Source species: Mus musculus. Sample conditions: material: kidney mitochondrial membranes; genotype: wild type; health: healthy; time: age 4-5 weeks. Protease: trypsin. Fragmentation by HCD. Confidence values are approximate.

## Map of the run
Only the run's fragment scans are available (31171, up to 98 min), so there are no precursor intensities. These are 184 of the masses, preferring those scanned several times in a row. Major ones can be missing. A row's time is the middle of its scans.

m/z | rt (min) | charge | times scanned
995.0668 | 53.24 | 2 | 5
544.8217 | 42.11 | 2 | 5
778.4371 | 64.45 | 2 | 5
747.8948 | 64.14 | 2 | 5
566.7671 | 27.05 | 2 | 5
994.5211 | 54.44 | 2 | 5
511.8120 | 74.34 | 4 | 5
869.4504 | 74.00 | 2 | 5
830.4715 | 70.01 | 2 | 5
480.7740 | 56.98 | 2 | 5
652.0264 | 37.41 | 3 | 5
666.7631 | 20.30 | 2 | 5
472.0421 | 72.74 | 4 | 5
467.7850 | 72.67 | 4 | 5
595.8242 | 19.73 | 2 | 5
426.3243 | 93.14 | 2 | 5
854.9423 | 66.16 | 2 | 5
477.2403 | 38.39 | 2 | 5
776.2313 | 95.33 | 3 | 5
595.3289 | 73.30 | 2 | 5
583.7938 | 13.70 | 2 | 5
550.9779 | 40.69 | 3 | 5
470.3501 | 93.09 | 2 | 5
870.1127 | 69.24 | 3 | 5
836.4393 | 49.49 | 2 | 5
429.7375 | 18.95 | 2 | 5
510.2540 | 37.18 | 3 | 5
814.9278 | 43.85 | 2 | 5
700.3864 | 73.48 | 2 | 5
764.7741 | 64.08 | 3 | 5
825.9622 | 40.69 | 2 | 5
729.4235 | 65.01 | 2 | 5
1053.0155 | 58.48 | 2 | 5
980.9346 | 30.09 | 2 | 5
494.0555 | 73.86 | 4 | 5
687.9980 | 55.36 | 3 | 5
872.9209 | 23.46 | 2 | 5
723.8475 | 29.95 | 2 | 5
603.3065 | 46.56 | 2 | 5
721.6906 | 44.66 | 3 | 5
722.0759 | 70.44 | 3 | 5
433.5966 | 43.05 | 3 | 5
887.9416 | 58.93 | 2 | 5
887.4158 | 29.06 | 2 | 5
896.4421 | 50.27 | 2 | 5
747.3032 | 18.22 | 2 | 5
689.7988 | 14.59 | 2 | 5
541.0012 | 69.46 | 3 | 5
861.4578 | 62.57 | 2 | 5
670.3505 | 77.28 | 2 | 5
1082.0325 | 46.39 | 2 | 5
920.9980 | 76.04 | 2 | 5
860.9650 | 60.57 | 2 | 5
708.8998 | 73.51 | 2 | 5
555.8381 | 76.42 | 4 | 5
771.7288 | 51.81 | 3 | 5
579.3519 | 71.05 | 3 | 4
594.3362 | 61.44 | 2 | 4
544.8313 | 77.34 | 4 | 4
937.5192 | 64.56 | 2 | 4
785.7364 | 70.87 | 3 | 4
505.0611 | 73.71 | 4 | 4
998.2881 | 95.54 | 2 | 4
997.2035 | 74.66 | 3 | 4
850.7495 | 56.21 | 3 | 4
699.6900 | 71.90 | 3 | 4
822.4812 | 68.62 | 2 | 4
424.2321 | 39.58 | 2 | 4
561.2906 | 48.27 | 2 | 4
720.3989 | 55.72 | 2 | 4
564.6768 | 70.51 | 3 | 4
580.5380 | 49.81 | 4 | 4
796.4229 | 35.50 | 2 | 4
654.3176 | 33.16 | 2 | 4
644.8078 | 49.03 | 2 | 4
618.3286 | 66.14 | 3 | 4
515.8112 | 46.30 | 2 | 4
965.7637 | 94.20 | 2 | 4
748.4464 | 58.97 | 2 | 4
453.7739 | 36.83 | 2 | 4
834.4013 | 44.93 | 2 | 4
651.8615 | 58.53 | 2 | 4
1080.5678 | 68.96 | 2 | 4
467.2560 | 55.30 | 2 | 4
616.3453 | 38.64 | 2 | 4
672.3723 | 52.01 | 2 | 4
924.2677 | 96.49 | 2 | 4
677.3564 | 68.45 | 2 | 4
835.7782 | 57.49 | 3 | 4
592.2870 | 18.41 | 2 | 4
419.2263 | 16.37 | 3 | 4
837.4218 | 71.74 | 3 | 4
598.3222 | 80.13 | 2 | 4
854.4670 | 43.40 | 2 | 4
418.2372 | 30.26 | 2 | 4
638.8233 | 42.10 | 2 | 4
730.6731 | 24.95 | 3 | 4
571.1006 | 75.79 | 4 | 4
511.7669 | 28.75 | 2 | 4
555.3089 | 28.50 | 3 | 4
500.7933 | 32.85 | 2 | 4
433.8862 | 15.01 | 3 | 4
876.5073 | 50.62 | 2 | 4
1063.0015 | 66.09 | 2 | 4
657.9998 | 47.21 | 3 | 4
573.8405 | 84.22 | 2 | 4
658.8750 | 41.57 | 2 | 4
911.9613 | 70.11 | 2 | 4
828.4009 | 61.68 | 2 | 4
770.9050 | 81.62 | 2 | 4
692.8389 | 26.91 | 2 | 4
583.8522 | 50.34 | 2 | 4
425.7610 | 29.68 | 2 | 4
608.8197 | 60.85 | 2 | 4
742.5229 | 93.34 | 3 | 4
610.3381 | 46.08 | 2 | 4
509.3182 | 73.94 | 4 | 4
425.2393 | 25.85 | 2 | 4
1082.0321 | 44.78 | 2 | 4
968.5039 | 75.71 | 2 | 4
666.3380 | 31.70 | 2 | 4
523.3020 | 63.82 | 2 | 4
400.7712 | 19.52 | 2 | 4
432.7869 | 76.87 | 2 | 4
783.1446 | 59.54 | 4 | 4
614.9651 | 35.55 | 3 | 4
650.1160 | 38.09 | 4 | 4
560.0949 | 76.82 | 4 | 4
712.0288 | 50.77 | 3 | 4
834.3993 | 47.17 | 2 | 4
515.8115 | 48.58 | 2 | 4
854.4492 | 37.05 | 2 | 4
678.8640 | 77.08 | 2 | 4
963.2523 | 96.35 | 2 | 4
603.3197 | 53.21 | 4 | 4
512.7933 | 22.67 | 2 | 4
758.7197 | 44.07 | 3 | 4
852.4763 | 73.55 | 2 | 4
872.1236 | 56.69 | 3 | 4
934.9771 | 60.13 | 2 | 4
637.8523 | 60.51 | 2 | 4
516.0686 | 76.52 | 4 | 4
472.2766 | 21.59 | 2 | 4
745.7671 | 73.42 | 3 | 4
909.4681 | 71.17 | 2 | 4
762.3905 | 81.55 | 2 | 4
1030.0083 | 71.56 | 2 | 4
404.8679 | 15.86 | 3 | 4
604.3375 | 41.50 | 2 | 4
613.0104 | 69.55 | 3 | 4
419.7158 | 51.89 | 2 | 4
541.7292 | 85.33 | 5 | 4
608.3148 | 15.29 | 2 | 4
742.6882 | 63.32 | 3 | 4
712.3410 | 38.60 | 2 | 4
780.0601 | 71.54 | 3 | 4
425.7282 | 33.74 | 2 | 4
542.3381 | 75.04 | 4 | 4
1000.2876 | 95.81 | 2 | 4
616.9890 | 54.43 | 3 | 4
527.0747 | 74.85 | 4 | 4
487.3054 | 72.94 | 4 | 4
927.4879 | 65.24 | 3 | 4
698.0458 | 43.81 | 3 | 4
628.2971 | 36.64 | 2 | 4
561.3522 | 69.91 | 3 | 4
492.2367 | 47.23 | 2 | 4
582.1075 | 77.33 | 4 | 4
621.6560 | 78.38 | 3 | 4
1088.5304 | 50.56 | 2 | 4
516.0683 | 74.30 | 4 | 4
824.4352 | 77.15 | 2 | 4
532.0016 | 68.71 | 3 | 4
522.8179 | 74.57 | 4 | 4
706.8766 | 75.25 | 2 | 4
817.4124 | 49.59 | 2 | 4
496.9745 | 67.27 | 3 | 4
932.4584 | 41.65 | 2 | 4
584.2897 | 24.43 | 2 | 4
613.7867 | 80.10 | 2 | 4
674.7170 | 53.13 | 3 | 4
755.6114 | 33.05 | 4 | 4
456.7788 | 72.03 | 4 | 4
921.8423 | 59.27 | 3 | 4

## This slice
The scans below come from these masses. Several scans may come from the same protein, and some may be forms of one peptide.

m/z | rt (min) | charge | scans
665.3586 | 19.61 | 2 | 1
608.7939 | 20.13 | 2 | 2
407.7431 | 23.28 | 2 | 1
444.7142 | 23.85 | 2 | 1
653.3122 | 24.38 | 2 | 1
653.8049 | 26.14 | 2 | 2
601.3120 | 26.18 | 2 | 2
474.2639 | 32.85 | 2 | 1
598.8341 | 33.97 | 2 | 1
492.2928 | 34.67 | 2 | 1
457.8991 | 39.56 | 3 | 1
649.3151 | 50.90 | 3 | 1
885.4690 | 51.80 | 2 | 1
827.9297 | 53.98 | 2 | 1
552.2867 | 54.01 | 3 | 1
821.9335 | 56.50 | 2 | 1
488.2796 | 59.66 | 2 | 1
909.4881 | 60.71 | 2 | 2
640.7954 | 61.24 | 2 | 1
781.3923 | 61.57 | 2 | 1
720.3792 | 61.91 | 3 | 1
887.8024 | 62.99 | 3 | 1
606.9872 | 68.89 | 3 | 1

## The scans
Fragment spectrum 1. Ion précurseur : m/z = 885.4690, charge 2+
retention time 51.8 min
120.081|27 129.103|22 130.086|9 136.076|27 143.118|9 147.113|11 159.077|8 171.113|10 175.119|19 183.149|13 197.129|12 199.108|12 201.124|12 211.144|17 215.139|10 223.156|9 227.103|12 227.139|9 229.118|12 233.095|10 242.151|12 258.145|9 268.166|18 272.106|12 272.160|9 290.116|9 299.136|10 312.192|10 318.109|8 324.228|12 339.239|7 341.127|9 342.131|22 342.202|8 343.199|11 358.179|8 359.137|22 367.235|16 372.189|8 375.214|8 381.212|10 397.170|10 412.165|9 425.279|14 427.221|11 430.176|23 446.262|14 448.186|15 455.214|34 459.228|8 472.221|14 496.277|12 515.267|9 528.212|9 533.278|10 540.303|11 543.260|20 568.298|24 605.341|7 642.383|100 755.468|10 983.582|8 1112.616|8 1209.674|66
Candidates, best first: {"ASMTGIPEDIIPVAVEK": "99%"}
Source protein: Carboxylesterase 1F (Ces1f, Q91WU0)
Fragment assignments:
- y1-18, 129.103
- y1-17, 130.086
- y1, 147.113
- b2, 159.077
- y2-18, 258.145
- internal GIP, 268.166
- b3-18, 272.106
- internal TGI, 272.160
- b3, 290.116
- internal IIP, 324.228
- internal PED, 342.131
- internal DII, 342.202
- internal PVAV, 367.235
- b5-18, 430.176
- y4, 446.262
- b5, 448.186
- internal IPED, 455.214
- internal PVAVE, 496.277
- b6-18, 543.260
- internal PEDII, 568.298
- y11^2, 605.341
- y6, 642.383
- y7, 755.468
- y9, 983.582
- y10, 1112.616
- y11, 1209.674

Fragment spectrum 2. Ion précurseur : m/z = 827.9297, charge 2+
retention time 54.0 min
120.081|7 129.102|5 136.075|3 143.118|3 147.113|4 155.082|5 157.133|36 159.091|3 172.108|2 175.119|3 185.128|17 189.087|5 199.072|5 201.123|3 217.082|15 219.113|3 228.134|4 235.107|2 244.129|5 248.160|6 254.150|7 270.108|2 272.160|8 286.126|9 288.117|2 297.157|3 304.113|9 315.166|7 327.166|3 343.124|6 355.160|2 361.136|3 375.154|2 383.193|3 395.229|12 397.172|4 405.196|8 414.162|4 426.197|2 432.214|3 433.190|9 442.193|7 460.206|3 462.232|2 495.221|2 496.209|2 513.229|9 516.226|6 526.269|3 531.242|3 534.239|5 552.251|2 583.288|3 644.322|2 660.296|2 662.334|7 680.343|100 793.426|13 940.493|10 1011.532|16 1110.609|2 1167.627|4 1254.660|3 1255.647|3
Candidates, best first: {"AISESGVAFIPGMFTK": "99%"}
Source protein: Carboxylesterase 1F (Ces1f, Q91WU0)
Fragment assignments:
- F immonium, 120.081
- y1-18, 129.102
- y1, 147.113
- internal PG, 155.082
- a2, 157.133
- b2, 185.128
- internal SE-28, 189.087
- internal SE-18, 199.072
- internal IS, 201.123
- internal SE, 217.082
- internal AF, 219.113
- internal GVA, 228.134
- internal SGV, 244.129
- y2, 248.160
- b3-18, 254.150
- b3, 272.160
- internal SES, 304.113
- internal SGVA, 315.166
- internal SESG, 361.136
- b4-18, 383.193
- y3, 395.229
- internal PGMF, 433.190
- y4, 526.269
- internal PGMFT, 534.239
- y5, 583.288
- b7, 644.322
- y6-18, 662.334
- y6, 680.343
- y7, 793.426
- y8, 940.493
- y9, 1011.532
- y10, 1110.609
- y11, 1167.627
- y12, 1254.660

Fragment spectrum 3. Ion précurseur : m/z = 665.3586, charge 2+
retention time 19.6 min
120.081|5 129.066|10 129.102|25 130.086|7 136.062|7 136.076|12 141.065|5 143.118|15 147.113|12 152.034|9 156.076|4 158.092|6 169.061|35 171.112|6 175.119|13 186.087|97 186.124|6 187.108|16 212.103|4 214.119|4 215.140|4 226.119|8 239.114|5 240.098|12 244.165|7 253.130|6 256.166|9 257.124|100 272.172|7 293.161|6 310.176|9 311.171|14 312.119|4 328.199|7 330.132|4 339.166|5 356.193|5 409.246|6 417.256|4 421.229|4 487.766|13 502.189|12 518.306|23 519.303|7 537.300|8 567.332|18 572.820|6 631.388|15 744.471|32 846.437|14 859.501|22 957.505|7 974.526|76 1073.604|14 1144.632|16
Candidates, best first: {"GQAVN(deam)DLITNRK": "99%"}
Source protein: Carboxylesterase 1F (Ces1f, Q91WU0)
Fragment assignments:
- y1-18, 129.102
- y1-17, 130.086
- internal AV-28, 143.118
- y1, 147.113
- a2, 158.092
- b2-17, 169.061
- internal AV, 171.112
- b2, 186.087
- internal IT, 215.140
- b3-18, 239.114
- b3-17, 240.098
- b3, 257.124
- a4, 328.199
- internal VN(deam)D, 330.132
- b4-17, 339.166
- b4, 356.193
- y3, 417.256
- y8^2, 487.766
- y4, 518.306
- y9^2, 537.300
- y10^2, 572.820
- y5, 631.388
- y6, 744.471
- y7, 859.501
- y8-17, 957.505
- y8, 974.526
- y9, 1073.604
- y10, 1144.632

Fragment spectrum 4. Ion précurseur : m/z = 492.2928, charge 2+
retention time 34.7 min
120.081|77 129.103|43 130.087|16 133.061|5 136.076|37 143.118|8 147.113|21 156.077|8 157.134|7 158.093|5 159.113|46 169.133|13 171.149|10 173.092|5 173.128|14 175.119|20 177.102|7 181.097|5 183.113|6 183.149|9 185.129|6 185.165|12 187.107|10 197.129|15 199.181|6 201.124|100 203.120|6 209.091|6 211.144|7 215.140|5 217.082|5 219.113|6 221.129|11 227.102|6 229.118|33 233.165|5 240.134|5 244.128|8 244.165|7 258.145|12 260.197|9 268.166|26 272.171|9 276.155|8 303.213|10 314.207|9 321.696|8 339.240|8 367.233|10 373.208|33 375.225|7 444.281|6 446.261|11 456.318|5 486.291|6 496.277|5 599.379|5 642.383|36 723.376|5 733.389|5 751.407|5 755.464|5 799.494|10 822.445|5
Against scan 1, this peptide measures about 786.35 Da lighter. The peaks in common include scan 1's y1, y4, y6 and y7.
Candidates, best first: {"DIIPVAVEK": "99%"}
Source protein: Carboxylesterase 1F (Ces1f, Q91WU0)
Fragment assignments:
- y1-18, 129.103
- y1-17, 130.087
- y1, 147.113
- a2, 201.124
- b2, 229.118
- y2-18, 258.145
- internal PVA, 268.166
- y2, 276.155
- a3, 314.207
- y6^2, 321.696
- internal PVAV, 367.233
- y3, 375.225
- y4, 446.261
- internal PVAVE, 496.277
- y6, 642.383
- y7, 755.464

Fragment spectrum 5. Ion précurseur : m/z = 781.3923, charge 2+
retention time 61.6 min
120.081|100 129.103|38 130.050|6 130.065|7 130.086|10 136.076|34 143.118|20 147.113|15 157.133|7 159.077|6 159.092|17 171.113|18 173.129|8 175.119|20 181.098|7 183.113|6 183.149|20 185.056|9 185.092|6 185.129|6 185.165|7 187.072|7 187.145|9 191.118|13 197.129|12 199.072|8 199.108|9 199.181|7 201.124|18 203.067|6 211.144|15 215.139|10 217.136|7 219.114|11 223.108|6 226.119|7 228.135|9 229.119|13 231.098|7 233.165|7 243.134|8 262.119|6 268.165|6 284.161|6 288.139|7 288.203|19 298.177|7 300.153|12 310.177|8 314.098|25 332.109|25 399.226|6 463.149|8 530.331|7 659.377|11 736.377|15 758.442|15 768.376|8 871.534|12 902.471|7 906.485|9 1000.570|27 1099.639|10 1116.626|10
Candidates, best first: {"DSEMVELVELEIR": "99%"}
Source protein: Elongation factor Tu, mitochondrial (Tufm, Q8BFR5)
Fragment assignments:
- y1, 175.119
- b2-18, 185.056
- b2, 203.067
- y2, 288.203
- b3-18, 314.098
- b3, 332.109
- b4, 463.149
- y4, 530.331
- y5, 659.377
- y6, 758.442
- y7, 871.534
- y8, 1000.570
- y9, 1099.639

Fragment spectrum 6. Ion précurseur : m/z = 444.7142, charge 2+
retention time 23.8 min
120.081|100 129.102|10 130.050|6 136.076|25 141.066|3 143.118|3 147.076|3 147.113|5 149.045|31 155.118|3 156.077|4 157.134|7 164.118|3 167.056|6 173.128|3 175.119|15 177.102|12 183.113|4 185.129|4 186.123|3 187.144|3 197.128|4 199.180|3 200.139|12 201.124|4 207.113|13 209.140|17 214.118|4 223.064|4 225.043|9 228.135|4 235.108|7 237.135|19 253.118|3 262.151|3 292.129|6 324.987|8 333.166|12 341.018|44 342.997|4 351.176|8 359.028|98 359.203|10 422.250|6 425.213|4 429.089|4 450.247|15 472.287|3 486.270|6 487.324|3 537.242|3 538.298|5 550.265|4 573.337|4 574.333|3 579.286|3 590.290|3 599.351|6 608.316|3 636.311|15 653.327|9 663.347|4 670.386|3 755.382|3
Candidates, best first: {"HVNVEGFS": "95%"}
Source protein: Carboxylesterase 1F (Ces1f, Q91WU0)
Fragment assignments:
- F immonium, 120.081
- a2, 209.140
- y2-18, 235.108
- b2, 237.135
- y2, 253.118
- y3-18, 292.129
- b3-18, 333.166
- b3, 351.176
- a4, 422.250
- b4, 450.247
- b5, 579.286
- a6, 608.316
- b6, 636.311

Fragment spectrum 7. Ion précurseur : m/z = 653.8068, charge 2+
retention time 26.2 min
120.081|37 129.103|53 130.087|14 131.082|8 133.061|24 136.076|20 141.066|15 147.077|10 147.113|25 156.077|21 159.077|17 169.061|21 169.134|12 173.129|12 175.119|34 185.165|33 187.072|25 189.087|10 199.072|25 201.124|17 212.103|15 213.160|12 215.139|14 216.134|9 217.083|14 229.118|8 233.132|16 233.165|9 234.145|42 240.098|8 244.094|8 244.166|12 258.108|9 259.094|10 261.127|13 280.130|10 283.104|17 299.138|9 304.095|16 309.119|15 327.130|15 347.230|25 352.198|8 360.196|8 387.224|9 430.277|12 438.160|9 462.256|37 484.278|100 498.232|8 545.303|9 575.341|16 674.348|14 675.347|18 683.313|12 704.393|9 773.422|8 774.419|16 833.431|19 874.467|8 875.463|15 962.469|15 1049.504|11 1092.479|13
Candidates, best first: {"EGASEEEIN(deam)LSK": "99%"}
Source protein: Carboxylesterase 1F (Ces1f, Q91WU0) (or a close relative)
Fragment assignments:
- y1-18, 129.103
- y1-17, 130.087
- y1, 147.113
- a2, 159.077
- b2-18, 169.061
- b2, 187.072
- y2-18, 216.134
- y2, 234.145
- b3-18, 240.098
- b3, 258.108
- b4-18, 327.130
- y3, 347.230
- y4, 462.256
- y5, 575.341
- y7, 833.431
- y8, 962.469
- y9, 1049.504

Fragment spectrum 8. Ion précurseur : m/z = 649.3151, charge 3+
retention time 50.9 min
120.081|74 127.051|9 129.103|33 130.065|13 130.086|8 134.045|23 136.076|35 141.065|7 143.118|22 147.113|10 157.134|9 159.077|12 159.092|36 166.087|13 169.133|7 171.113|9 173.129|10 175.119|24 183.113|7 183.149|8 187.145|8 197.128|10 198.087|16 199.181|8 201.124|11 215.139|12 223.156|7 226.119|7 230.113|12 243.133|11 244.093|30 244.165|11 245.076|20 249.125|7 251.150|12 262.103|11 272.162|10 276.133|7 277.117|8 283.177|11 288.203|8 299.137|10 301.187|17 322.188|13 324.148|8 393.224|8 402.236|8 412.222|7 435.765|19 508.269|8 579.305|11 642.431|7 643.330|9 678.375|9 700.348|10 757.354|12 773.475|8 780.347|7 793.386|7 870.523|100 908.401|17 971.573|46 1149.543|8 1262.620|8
Candidates, best first: {"GNWGHLDQVAALHWVQD": "99%"}
Source protein: Carboxylesterase 1F (Ces1f, Q91WU0) (or a close relative)
Fragment assignments:
- y1, 134.045
- W immonium, 159.092
- y2-18, 244.093
- y2-17, 245.076
- y2, 262.103
- b13^2, 700.348
- b7, 780.347
- b14^2, 793.386
- b8, 908.401
- b11, 1149.543
- b12, 1262.620

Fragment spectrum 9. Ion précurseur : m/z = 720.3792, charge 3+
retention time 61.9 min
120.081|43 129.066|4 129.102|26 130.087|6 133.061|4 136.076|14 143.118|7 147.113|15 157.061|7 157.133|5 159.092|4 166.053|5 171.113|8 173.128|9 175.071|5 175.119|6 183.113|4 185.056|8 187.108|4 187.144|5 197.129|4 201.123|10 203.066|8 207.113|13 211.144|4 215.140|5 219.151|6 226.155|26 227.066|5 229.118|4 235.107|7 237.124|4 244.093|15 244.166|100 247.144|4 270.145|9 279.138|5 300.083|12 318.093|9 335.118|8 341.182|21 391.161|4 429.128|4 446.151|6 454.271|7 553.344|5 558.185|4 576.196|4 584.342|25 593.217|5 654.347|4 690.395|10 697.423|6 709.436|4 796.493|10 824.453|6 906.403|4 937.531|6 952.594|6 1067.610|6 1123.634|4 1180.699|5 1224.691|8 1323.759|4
Candidates, best first: {"N(deam)SDQFVTSVLDGVVLPKDPK": "95%"}
Source protein: Carboxylesterase 1F (Ces1f, Q91WU0)
Fragment assignments:
- F immonium, 120.081
- y1-18, 129.102
- y1-17, 130.087
- y1, 147.113
- internal VT-28, 173.128
- a2, 175.071
- internal VT-18, 183.113
- b2-18, 185.056
- internal SV, 187.108
- internal VT, 201.123
- b2, 203.066
- internal LP, 211.144
- internal FV-28, 219.151
- y2-18, 226.155
- internal LD, 229.118
- internal DQ, 244.093
- y2, 244.166
- internal FV, 247.144
- b3-18, 300.083
- b3, 318.093
- y3-18, 341.182
- internal DQF, 391.161
- b4-17, 429.128
- b4, 446.151
- b5-17, 576.196
- y5, 584.342
- b5, 593.217
- y6, 697.423
- y7, 796.493
- y9, 952.594
- y10, 1067.610
- y11, 1180.699

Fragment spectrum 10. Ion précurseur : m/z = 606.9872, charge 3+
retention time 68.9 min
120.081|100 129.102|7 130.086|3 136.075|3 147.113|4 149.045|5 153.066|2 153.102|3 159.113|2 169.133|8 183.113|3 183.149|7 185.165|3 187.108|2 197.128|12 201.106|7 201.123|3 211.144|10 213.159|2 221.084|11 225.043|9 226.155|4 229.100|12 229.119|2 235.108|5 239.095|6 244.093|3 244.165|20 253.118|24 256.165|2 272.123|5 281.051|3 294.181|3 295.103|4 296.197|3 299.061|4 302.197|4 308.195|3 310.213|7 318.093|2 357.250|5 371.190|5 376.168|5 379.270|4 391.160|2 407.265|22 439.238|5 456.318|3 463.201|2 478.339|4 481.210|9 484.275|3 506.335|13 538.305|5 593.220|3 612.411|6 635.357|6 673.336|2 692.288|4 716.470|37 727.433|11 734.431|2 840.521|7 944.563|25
Against scan 9, this peptide measures about 340.18 Da lighter. Recurring here: scan 9's b3, b5, y1 and y2. Shifted by that mass: that scan's y6 to 357.250 (y3 here), y7 to 456.318 (y4 here), y9 to 612.411 (y6 here), y10 to 727.433 (y7 here), y11 to 840.521 (y8 here).
Candidates, best first: {"N(deam)SDQFVTSVLDGVVLPK": "95%"}
Source protein: Carboxylesterase 1F (Ces1f, Q91WU0)
Fragment assignments:
- F immonium, 120.081
- y1-18, 129.102
- y1-17, 130.086
- y1, 147.113
- y2-18, 226.155
- y2, 244.165
- internal GVV, 256.165
- internal DGV, 272.123
- internal VLP, 310.213
- b3, 318.093
- y3, 357.250
- internal DGVV, 371.190
- internal DQF, 391.160
- y4, 456.318
- b5, 593.220
- y6, 612.411
- b6, 692.288
- y7, 727.433
- y8, 840.521

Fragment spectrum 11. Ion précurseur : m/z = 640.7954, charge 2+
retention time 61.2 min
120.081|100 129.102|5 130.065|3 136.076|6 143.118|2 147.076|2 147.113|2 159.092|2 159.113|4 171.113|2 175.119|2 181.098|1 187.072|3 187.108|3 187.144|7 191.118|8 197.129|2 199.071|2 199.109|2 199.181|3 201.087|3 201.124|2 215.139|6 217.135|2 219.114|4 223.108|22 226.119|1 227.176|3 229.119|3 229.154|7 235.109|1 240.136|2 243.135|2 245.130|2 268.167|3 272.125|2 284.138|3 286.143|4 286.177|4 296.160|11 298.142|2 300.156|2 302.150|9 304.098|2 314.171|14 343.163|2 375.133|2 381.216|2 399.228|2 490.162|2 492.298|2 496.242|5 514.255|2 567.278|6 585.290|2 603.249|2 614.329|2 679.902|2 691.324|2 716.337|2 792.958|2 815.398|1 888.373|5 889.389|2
Candidates, best first: {"EGVLDAMGDVAFG": "99%"}
Source protein: Carboxylesterase 1F (Ces1f, Q91WU0)
Fragment assignments:
- F immonium, 120.081
- internal VA-28, 143.118
- internal VA, 171.113
- b2, 187.072
- internal AF-28, 191.118
- internal LD-28, 201.124
- internal AF, 219.114
- y2, 223.108
- internal LD, 229.119
- internal GDV, 272.125
- b3, 286.143
- internal LDA, 300.156
- internal MGD, 304.098
- internal GDVA, 343.163
- internal DAMG, 375.133
- b4-18, 381.216
- b4, 399.228
- b5-18, 496.242
- b5, 514.255
- b6-18, 567.278
- b6, 585.290
- b7, 716.337
- b9, 888.373

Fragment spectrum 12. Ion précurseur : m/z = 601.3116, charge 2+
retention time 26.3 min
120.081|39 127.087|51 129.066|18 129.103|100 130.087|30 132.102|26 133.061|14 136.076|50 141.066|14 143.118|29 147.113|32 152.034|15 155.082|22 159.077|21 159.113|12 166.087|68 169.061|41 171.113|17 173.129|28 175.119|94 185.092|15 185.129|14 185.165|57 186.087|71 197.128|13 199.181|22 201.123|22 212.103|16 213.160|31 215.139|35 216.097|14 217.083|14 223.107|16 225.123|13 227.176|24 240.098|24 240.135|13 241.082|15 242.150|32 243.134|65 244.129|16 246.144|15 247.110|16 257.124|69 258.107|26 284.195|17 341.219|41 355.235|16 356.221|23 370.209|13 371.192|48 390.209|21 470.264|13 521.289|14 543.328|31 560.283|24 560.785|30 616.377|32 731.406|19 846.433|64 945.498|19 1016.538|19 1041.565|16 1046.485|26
Relative to scan 3, the neutral mass is about 128.09 Da lighter. The peaks in common include that scan's b2 and b3. Moved by the same mass: that scan's y4 to 390.209 (y3 here), y6 to 616.377 (y5 here), y7 to 731.406 (y6 here), y8 to 846.433 (y7 here), y9 to 945.498 (y8 here).
Candidates, best first: {"GQAVN(deam)DLITNR": "99%"}
Source protein: Carboxylesterase 1F (Ces1f, Q91WU0)
Fragment assignments:
- b2-17, 169.061
- y1, 175.119
- b2, 186.087
- b3-17, 240.098
- b3, 257.124
- y3, 390.209
- y5, 616.377
- y6, 731.406
- y7, 846.433
- y8, 945.498
- y9, 1016.538

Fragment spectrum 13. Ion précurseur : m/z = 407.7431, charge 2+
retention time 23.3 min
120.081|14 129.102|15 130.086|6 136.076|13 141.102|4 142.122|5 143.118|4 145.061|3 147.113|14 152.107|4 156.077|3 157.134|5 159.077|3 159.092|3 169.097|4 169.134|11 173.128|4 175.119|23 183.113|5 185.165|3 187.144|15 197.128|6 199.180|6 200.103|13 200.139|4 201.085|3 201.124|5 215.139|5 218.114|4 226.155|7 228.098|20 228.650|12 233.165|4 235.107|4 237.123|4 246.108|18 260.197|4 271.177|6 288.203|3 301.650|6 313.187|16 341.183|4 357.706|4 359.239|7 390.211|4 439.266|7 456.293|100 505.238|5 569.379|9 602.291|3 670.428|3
Candidates, best first: {"SGTLPALR": "99%"}
Source protein: Metaxin-1 (Mtx1, P47802)
Fragment assignments:
- internal PA-28, 141.102
- b2, 145.061
- internal GT, 159.077
- internal PA, 169.097
- y1, 175.119
- internal TL-28, 187.144
- internal TL-18, 197.128
- internal TL, 215.139
- a3, 218.114
- b3-18, 228.098
- y4^2, 228.650
- b3, 246.108
- y2-17, 271.177
- y2, 288.203
- b4-18, 341.183
- y3, 359.239
- y4-17, 439.266
- y4, 456.293
- y5, 569.379
- y6, 670.428

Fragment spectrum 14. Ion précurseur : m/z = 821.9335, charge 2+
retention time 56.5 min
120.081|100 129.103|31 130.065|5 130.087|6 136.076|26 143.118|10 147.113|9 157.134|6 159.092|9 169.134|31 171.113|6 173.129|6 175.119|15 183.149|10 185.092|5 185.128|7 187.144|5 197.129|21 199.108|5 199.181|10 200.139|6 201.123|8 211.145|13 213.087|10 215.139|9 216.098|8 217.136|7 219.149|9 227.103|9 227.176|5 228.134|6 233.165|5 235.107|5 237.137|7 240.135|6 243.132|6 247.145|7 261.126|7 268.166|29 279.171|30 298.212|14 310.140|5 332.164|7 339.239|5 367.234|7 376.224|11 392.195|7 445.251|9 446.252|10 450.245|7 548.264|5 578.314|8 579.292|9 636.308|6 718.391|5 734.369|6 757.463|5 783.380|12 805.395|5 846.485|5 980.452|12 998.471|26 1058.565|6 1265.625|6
Against scan 6, the neutral mass is about 754.44 Da heavier. Shared peaks include that scan's b2, b4, b5 and b6.
Candidates, best first: {"HVNVEGFSQPVAVFL": "99%"}
Source protein: Carboxylesterase 1F (Ces1f, Q91WU0)
Fragment assignments:
- F immonium, 120.081
- b2, 237.137
- internal PVA, 268.166
- y2, 279.171
- internal PVAV, 367.234
- b7^2, 392.195
- b4, 450.245
- b10^2, 548.264
- b5, 579.292
- b6, 636.308
- b7, 783.380
- b9-18, 980.452
- b9, 998.471
- b12, 1265.625

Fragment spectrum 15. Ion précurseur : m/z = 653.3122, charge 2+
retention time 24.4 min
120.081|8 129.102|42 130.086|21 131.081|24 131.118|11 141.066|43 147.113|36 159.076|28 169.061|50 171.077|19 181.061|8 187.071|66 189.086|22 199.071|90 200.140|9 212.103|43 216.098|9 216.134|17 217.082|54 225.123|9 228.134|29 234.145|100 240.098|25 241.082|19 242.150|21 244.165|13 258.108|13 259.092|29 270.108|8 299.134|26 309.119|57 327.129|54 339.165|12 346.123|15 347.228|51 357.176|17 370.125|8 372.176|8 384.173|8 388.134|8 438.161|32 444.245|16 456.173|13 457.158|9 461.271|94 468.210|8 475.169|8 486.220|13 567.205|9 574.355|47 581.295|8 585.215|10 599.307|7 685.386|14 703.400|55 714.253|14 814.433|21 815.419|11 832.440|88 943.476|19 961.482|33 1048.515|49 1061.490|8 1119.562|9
Compared with scan 7, this peptide measures about 0.99 Da lighter. The peaks in common include scan 7's b2, b3, y1, y2 and y3. Shifted by that mass: scan 7's y4 to 461.271, y5 to 574.355, y7 to 832.440, y8 to 961.482, y9 to 1048.515.
Candidates, best first: {"EGASEEEINLSK": "99%"}
Source protein: Carboxylesterase 1F (Ces1f, Q91WU0) (or a close relative)
Fragment assignments:
- y1-18, 129.102
- y1-17, 130.086
- y1, 147.113
- a2, 159.076
- b2-18, 169.061
- b2, 187.071
- internal SE-28, 189.086
- internal SE-18, 199.071
- internal IN-28, 200.140
- internal GAS, 216.098
- y2-18, 216.134
- internal SE, 217.082
- internal IN, 228.134
- y2, 234.145
- b3-18, 240.098
- internal EE-18, 241.082
- b3, 258.108
- internal EE, 259.092
- b4-18, 327.129
- internal EIN-18, 339.165
- internal SEE, 346.123
- y3, 347.228
- internal EIN, 357.176
- internal EEE-18, 370.125
- internal EEI, 372.176
- internal EEE, 388.134
- y4-17, 444.245
- b5-18, 456.173
- y4, 461.271
- internal SEEE, 475.169
- internal EEIN, 486.220
- y5, 574.355
- b6-18, 585.215
- y6-18, 685.386
- y6, 703.400
- b7-18, 714.253
- y7-18, 814.433
- y7-17, 815.419
- y7, 832.440
- y8-18, 943.476
- y8, 961.482
- y9, 1048.515

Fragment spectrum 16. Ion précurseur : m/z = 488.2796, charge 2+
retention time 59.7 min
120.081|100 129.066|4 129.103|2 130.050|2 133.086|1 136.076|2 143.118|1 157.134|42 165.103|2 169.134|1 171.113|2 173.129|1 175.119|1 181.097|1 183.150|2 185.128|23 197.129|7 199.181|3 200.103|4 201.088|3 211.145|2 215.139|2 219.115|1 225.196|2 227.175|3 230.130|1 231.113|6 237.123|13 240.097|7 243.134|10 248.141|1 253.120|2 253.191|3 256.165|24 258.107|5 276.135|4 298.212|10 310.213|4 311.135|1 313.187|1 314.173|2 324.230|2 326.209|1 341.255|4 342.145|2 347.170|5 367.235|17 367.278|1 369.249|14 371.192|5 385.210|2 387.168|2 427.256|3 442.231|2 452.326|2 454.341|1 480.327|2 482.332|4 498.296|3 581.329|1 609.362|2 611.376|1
Candidates, best first: {"AIALLEQFA": "98%"}
Source protein: Carboxylesterase 1F (Ces1f, Q91WU0)
Fragment assignments:
- F immonium, 120.081
- a2, 157.134
- b2, 185.128
- internal LL-28, 199.181
- internal LE-28, 215.139
- y2-18, 219.115
- internal LL, 227.175
- y2, 237.123
- internal EQ-18, 240.097
- internal LE, 243.134
- internal QF-28, 248.141
- b3, 256.165
- internal EQ, 258.107
- internal QF, 276.135
- internal IAL, 298.212
- a4, 341.255
- y3-18, 347.170
- b4, 369.249
- internal LEQ, 371.192
- internal ALLE, 427.256
- a5, 454.341
- b5, 482.332
- b6, 611.376

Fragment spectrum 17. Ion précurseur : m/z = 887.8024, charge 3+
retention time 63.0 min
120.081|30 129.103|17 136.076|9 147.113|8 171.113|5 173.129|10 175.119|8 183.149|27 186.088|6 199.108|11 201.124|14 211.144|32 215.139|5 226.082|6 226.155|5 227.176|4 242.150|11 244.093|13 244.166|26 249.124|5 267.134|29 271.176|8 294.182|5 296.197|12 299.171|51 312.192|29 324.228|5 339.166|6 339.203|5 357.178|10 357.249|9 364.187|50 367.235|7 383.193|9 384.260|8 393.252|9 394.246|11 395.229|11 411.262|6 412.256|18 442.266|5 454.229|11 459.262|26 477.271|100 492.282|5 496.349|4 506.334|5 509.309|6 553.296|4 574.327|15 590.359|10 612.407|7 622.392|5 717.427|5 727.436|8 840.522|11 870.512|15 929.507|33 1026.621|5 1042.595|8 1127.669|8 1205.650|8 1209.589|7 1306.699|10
Against scan 10, the neutral mass is about 842.45 Da heavier. The peaks in common include that scan's y1, y2, y3, y6, y7 and y8.
Candidates, best first: {"LSLQGDTKN(deam)SDQFVTSVLDGVVLPK": "65%", "LSLQGDTKNSDQ(deam)FVTSVLDGVVLPK": "20%"}
Source protein: Carboxylesterase 1F (Ces1f, Q91WU0)
Fragment assignments for the leading candidate:
- F immonium, 120.081
- y1-18, 129.103
- y1, 147.113
- a2, 173.129
- b2, 201.124
- y2-18, 226.155
- y2, 244.166
- b3-18, 296.197
- y3, 357.249
- b4, 442.266
- y6, 612.407
- y7, 727.436
- y8, 840.522
- y10, 1026.621
- y11, 1127.669

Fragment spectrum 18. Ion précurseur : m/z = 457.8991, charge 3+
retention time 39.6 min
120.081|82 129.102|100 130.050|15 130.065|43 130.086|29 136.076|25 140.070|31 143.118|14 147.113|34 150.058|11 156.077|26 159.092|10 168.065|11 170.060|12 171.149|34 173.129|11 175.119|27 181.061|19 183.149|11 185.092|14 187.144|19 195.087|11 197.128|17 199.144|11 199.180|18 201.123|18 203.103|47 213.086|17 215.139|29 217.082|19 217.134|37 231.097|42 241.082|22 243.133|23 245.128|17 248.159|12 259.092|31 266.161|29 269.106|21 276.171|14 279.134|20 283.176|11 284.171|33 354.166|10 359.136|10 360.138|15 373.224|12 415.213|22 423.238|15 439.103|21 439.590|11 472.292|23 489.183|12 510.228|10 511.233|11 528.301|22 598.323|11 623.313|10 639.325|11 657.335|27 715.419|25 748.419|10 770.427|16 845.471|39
Candidates, best first: {"TEEELLEIMHK": "99%"}
Source protein: Carboxylesterase 1F (Ces1f, Q91WU0)
Fragment assignments:
- y1-18, 129.102
- y1-17, 130.086
- y1, 147.113
- a2, 203.103
- b2-18, 213.086
- b2, 231.097
- y2-18, 266.161
- y2, 284.171
- b3, 360.138
- y3, 415.213
- b4, 489.183
- internal EIMH, 511.233
- y4, 528.301
- y5-18, 639.325
- y5, 657.335
- y6, 770.427

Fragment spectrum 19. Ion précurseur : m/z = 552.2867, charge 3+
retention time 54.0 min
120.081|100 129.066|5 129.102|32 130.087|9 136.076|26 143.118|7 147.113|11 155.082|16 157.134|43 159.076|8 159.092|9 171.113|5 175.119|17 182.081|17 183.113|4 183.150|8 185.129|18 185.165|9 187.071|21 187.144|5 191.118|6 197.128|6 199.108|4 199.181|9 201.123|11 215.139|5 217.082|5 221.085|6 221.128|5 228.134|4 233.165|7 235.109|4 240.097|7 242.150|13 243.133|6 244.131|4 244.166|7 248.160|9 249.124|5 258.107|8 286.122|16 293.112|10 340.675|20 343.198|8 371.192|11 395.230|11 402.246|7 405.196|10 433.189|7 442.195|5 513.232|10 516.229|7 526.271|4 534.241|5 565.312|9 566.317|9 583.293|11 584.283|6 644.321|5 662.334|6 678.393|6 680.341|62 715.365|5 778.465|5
The same neutral mass as scan 2, in a different charge state and at about the same time. The peaks in common include scan 2's b2, b7, y1, y2, y3, y4, y5 and y6.
Candidates, best first: {"AISESGVAFIPGMFTK": "99%"}
Source protein: Carboxylesterase 1F (Ces1f, Q91WU0)
Fragment assignments:
- F immonium, 120.081
- y1-18, 129.102
- y1-17, 130.087
- internal VA-28, 143.118
- y1, 147.113
- internal PG, 155.082
- a2, 157.134
- internal VA, 171.113
- internal IS-18, 183.113
- b2, 185.129
- internal IS, 201.123
- internal SE, 217.082
- internal FT-28, 221.128
- internal GVA, 228.134
- internal SGV, 244.131
- a3, 244.166
- y2, 248.160
- internal FT, 249.124
- internal PGM, 286.122
- y6^2, 340.675
- y3, 395.230
- internal PGMF, 433.189
- y4, 526.271
- internal PGMFT, 534.241
- y5, 583.293
- b7, 644.321
- y6-18, 662.334
- y6, 680.341
- b8, 715.365

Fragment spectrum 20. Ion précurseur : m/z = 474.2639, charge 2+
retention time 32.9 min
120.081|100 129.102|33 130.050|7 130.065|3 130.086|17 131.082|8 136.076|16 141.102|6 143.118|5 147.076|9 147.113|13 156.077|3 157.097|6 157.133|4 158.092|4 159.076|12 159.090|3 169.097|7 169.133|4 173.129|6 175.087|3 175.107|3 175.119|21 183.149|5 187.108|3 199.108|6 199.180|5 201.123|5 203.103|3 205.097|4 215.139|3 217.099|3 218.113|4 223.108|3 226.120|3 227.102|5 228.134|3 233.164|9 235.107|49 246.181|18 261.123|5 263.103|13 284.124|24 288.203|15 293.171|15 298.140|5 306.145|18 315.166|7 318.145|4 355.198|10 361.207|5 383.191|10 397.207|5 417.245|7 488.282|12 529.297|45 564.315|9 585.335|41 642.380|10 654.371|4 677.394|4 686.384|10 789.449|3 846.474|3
Candidates, best first: {"TGFLPADVK": "99%"}
Source protein: Carboxylesterase 1F (Ces1f, Q91WU0)
Fragment assignments:
- F immonium, 120.081
- y1-18, 129.102
- y1-17, 130.086
- a2, 131.082
- y1, 147.113
- b2, 159.076
- y2, 246.181
- internal PAD, 284.124
- b3, 306.145
- y3, 361.207
- internal PADV, 383.191
- internal LPAD, 397.207
- y5, 529.297
- y6, 642.380
- y7, 789.449
- y8, 846.474

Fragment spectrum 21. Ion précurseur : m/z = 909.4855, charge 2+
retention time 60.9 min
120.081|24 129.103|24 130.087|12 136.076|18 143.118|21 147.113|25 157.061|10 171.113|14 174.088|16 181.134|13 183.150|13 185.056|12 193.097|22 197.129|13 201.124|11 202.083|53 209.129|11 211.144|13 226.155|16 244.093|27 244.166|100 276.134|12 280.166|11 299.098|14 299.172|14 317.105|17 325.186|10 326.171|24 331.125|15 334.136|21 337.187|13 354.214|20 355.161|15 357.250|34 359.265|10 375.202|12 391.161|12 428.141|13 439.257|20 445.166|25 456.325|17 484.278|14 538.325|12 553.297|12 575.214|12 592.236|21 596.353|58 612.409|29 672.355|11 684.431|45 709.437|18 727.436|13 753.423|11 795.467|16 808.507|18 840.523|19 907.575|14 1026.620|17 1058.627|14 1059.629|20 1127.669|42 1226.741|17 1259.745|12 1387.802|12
Relative to scan 10, this peptide measures about 0.98 Da lighter. Recurring here: scan 10's y1, y2, y3, y6, y7 and y8. Shifted by that mass: scan 10's b5 to 592.236.
Candidates, best first: {"NSDQFVTSVLDGVVLPK": "99%"}
Source protein: Carboxylesterase 1F (Ces1f, Q91WU0)
Fragment assignments:
- F immonium, 120.081
- y1-18, 129.103
- y1-17, 130.087
- y1, 147.113
- a2, 174.088
- internal LP-28, 183.150
- b2-17, 185.056
- internal VT, 201.124
- b2, 202.083
- internal LP, 211.144
- y2-18, 226.155
- internal DQ, 244.093
- y2, 244.166
- internal QF, 276.134
- b3-18, 299.098
- internal SDQ, 331.125
- y3, 357.250
- internal QFV, 375.202
- internal DQF, 391.161
- b4-17, 428.141
- b4, 445.166
- b5-17, 575.214
- b5, 592.236
- y6, 612.409
- y7, 727.436
- y8, 840.523
- y10, 1026.620
- y11, 1127.669
- y12, 1226.741

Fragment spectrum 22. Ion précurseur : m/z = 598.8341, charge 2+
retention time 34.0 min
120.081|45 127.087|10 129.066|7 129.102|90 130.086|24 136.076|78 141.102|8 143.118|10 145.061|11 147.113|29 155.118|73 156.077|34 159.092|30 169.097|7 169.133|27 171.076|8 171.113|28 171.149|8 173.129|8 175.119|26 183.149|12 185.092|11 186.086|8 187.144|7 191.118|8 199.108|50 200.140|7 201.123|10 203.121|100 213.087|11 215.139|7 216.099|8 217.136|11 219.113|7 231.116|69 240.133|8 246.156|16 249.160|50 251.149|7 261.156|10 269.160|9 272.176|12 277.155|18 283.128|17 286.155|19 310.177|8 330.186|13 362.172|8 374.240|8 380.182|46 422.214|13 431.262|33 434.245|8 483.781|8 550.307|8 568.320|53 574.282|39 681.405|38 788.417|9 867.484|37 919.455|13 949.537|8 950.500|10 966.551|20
Candidates, best first: {"VMVWIHGGGLK": "99%"}
Source protein: Carboxylesterase 1F (Ces1f, Q91WU0)
Fragment assignments:
- y1-18, 129.102
- y1-17, 130.086
- y1, 147.113
- W immonium, 159.092
- a2, 203.121
- b2, 231.116
- b3, 330.186
- y4, 374.240
- y5, 431.262
- y8^2, 434.245
- y9^2, 483.781
- y6, 568.320
- y7, 681.405
- y8, 867.484
- b9-18, 919.455
- y9, 966.551

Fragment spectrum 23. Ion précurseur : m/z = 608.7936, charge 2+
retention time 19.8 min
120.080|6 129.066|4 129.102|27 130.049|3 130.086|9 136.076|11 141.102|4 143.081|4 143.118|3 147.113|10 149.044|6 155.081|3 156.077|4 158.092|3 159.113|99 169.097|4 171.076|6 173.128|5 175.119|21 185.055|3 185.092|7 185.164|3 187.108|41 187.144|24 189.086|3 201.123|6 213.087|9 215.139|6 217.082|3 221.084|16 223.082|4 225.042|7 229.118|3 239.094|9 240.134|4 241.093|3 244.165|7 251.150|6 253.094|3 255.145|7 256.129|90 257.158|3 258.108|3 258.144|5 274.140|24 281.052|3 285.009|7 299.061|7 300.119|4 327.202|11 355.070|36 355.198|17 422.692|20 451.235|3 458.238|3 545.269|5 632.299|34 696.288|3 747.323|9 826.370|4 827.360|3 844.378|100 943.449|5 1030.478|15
Candidates, best first: {"SVSVPDSSGPER": "99%"}
Source protein: Heterogeneous nuclear ribonucleoprotein K (Hnrnpk, P61979)
Fragment assignments:
- internal GP, 155.081
- y1-17, 158.092
- a2, 159.113
- b2-18, 169.097
- y1, 175.119
- internal PD-28, 185.092
- b2, 187.108
- internal PD, 213.087
- b3-18, 256.129
- b3, 274.140
- internal PDS, 300.119
- b4-18, 355.198
- y8^2, 422.692
- y4, 458.238
- y5, 545.269
- y6, 632.299
- y7, 747.323
- y8-18, 826.370
- y8-17, 827.360
- y8, 844.378
- y9, 943.449
- y10, 1030.478

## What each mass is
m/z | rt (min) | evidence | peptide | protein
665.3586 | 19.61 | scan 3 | GQAVN(deam)DLITNRK | Ces1f
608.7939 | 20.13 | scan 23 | SVSVPDSSGPER | Hnrnpk
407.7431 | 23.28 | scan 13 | SGTLPALR | Mtx1
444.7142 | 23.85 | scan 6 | HVNVEGFS | Ces1f
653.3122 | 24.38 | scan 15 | EGASEEEINLSK | Ces1f (or a close relative)
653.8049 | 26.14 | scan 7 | EGASEEEIN(deam)LSK | Ces1f (or a close relative)
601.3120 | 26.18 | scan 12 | GQAVN(deam)DLITNR | Ces1f
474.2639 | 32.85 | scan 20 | TGFLPADVK | Ces1f
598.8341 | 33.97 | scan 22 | VMVWIHGGGLK | Ces1f
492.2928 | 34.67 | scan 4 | DIIPVAVEK | Ces1f
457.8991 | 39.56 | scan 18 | TEEELLEIMHK | Ces1f
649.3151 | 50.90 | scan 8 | GNWGHLDQVAALHWVQD | Ces1f (or a close relative)
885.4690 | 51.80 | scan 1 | ASMTGIPEDIIPVAVEK | Ces1f
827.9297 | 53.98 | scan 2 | AISESGVAFIPGMFTK | Ces1f
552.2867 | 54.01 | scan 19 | AISESGVAFIPGMFTK | Ces1f
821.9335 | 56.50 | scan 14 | HVNVEGFSQPVAVFL | Ces1f
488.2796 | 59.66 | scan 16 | AIALLEQFA | Ces1f
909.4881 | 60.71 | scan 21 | NSDQFVTSVLDGVVLPK | Ces1f
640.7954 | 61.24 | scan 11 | EGVLDAMGDVAFG | Ces1f
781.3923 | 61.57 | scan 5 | DSEMVELVELEIR | Tufm
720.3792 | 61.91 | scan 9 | N(deam)SDQFVTSVLDGVVLPKDPK | Ces1f
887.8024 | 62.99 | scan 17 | LSLQGDTKN(deam)SDQFVTSVLDGVVLPK (uncertain) | Ces1f
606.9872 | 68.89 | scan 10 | N(deam)SDQFVTSVLDGVVLPK | Ces1f

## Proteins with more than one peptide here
- Scans 1, 2, 3, 4, 6, 7, 8, 9, 10, 11, 12, 14, 15, 16, 17, 18, 19, 20, 21 and 22: 17 peptides of Carboxylesterase 1F (Ces1f, Q91WU0). These scans cover residues 37-51, 94-105, 135-145, 187-203, 243-258, 289-299, 305-332, 362-370, 376-400, 413-425 and 481-492 of its 561 residues. 2 of the peptides could also come from a close relative.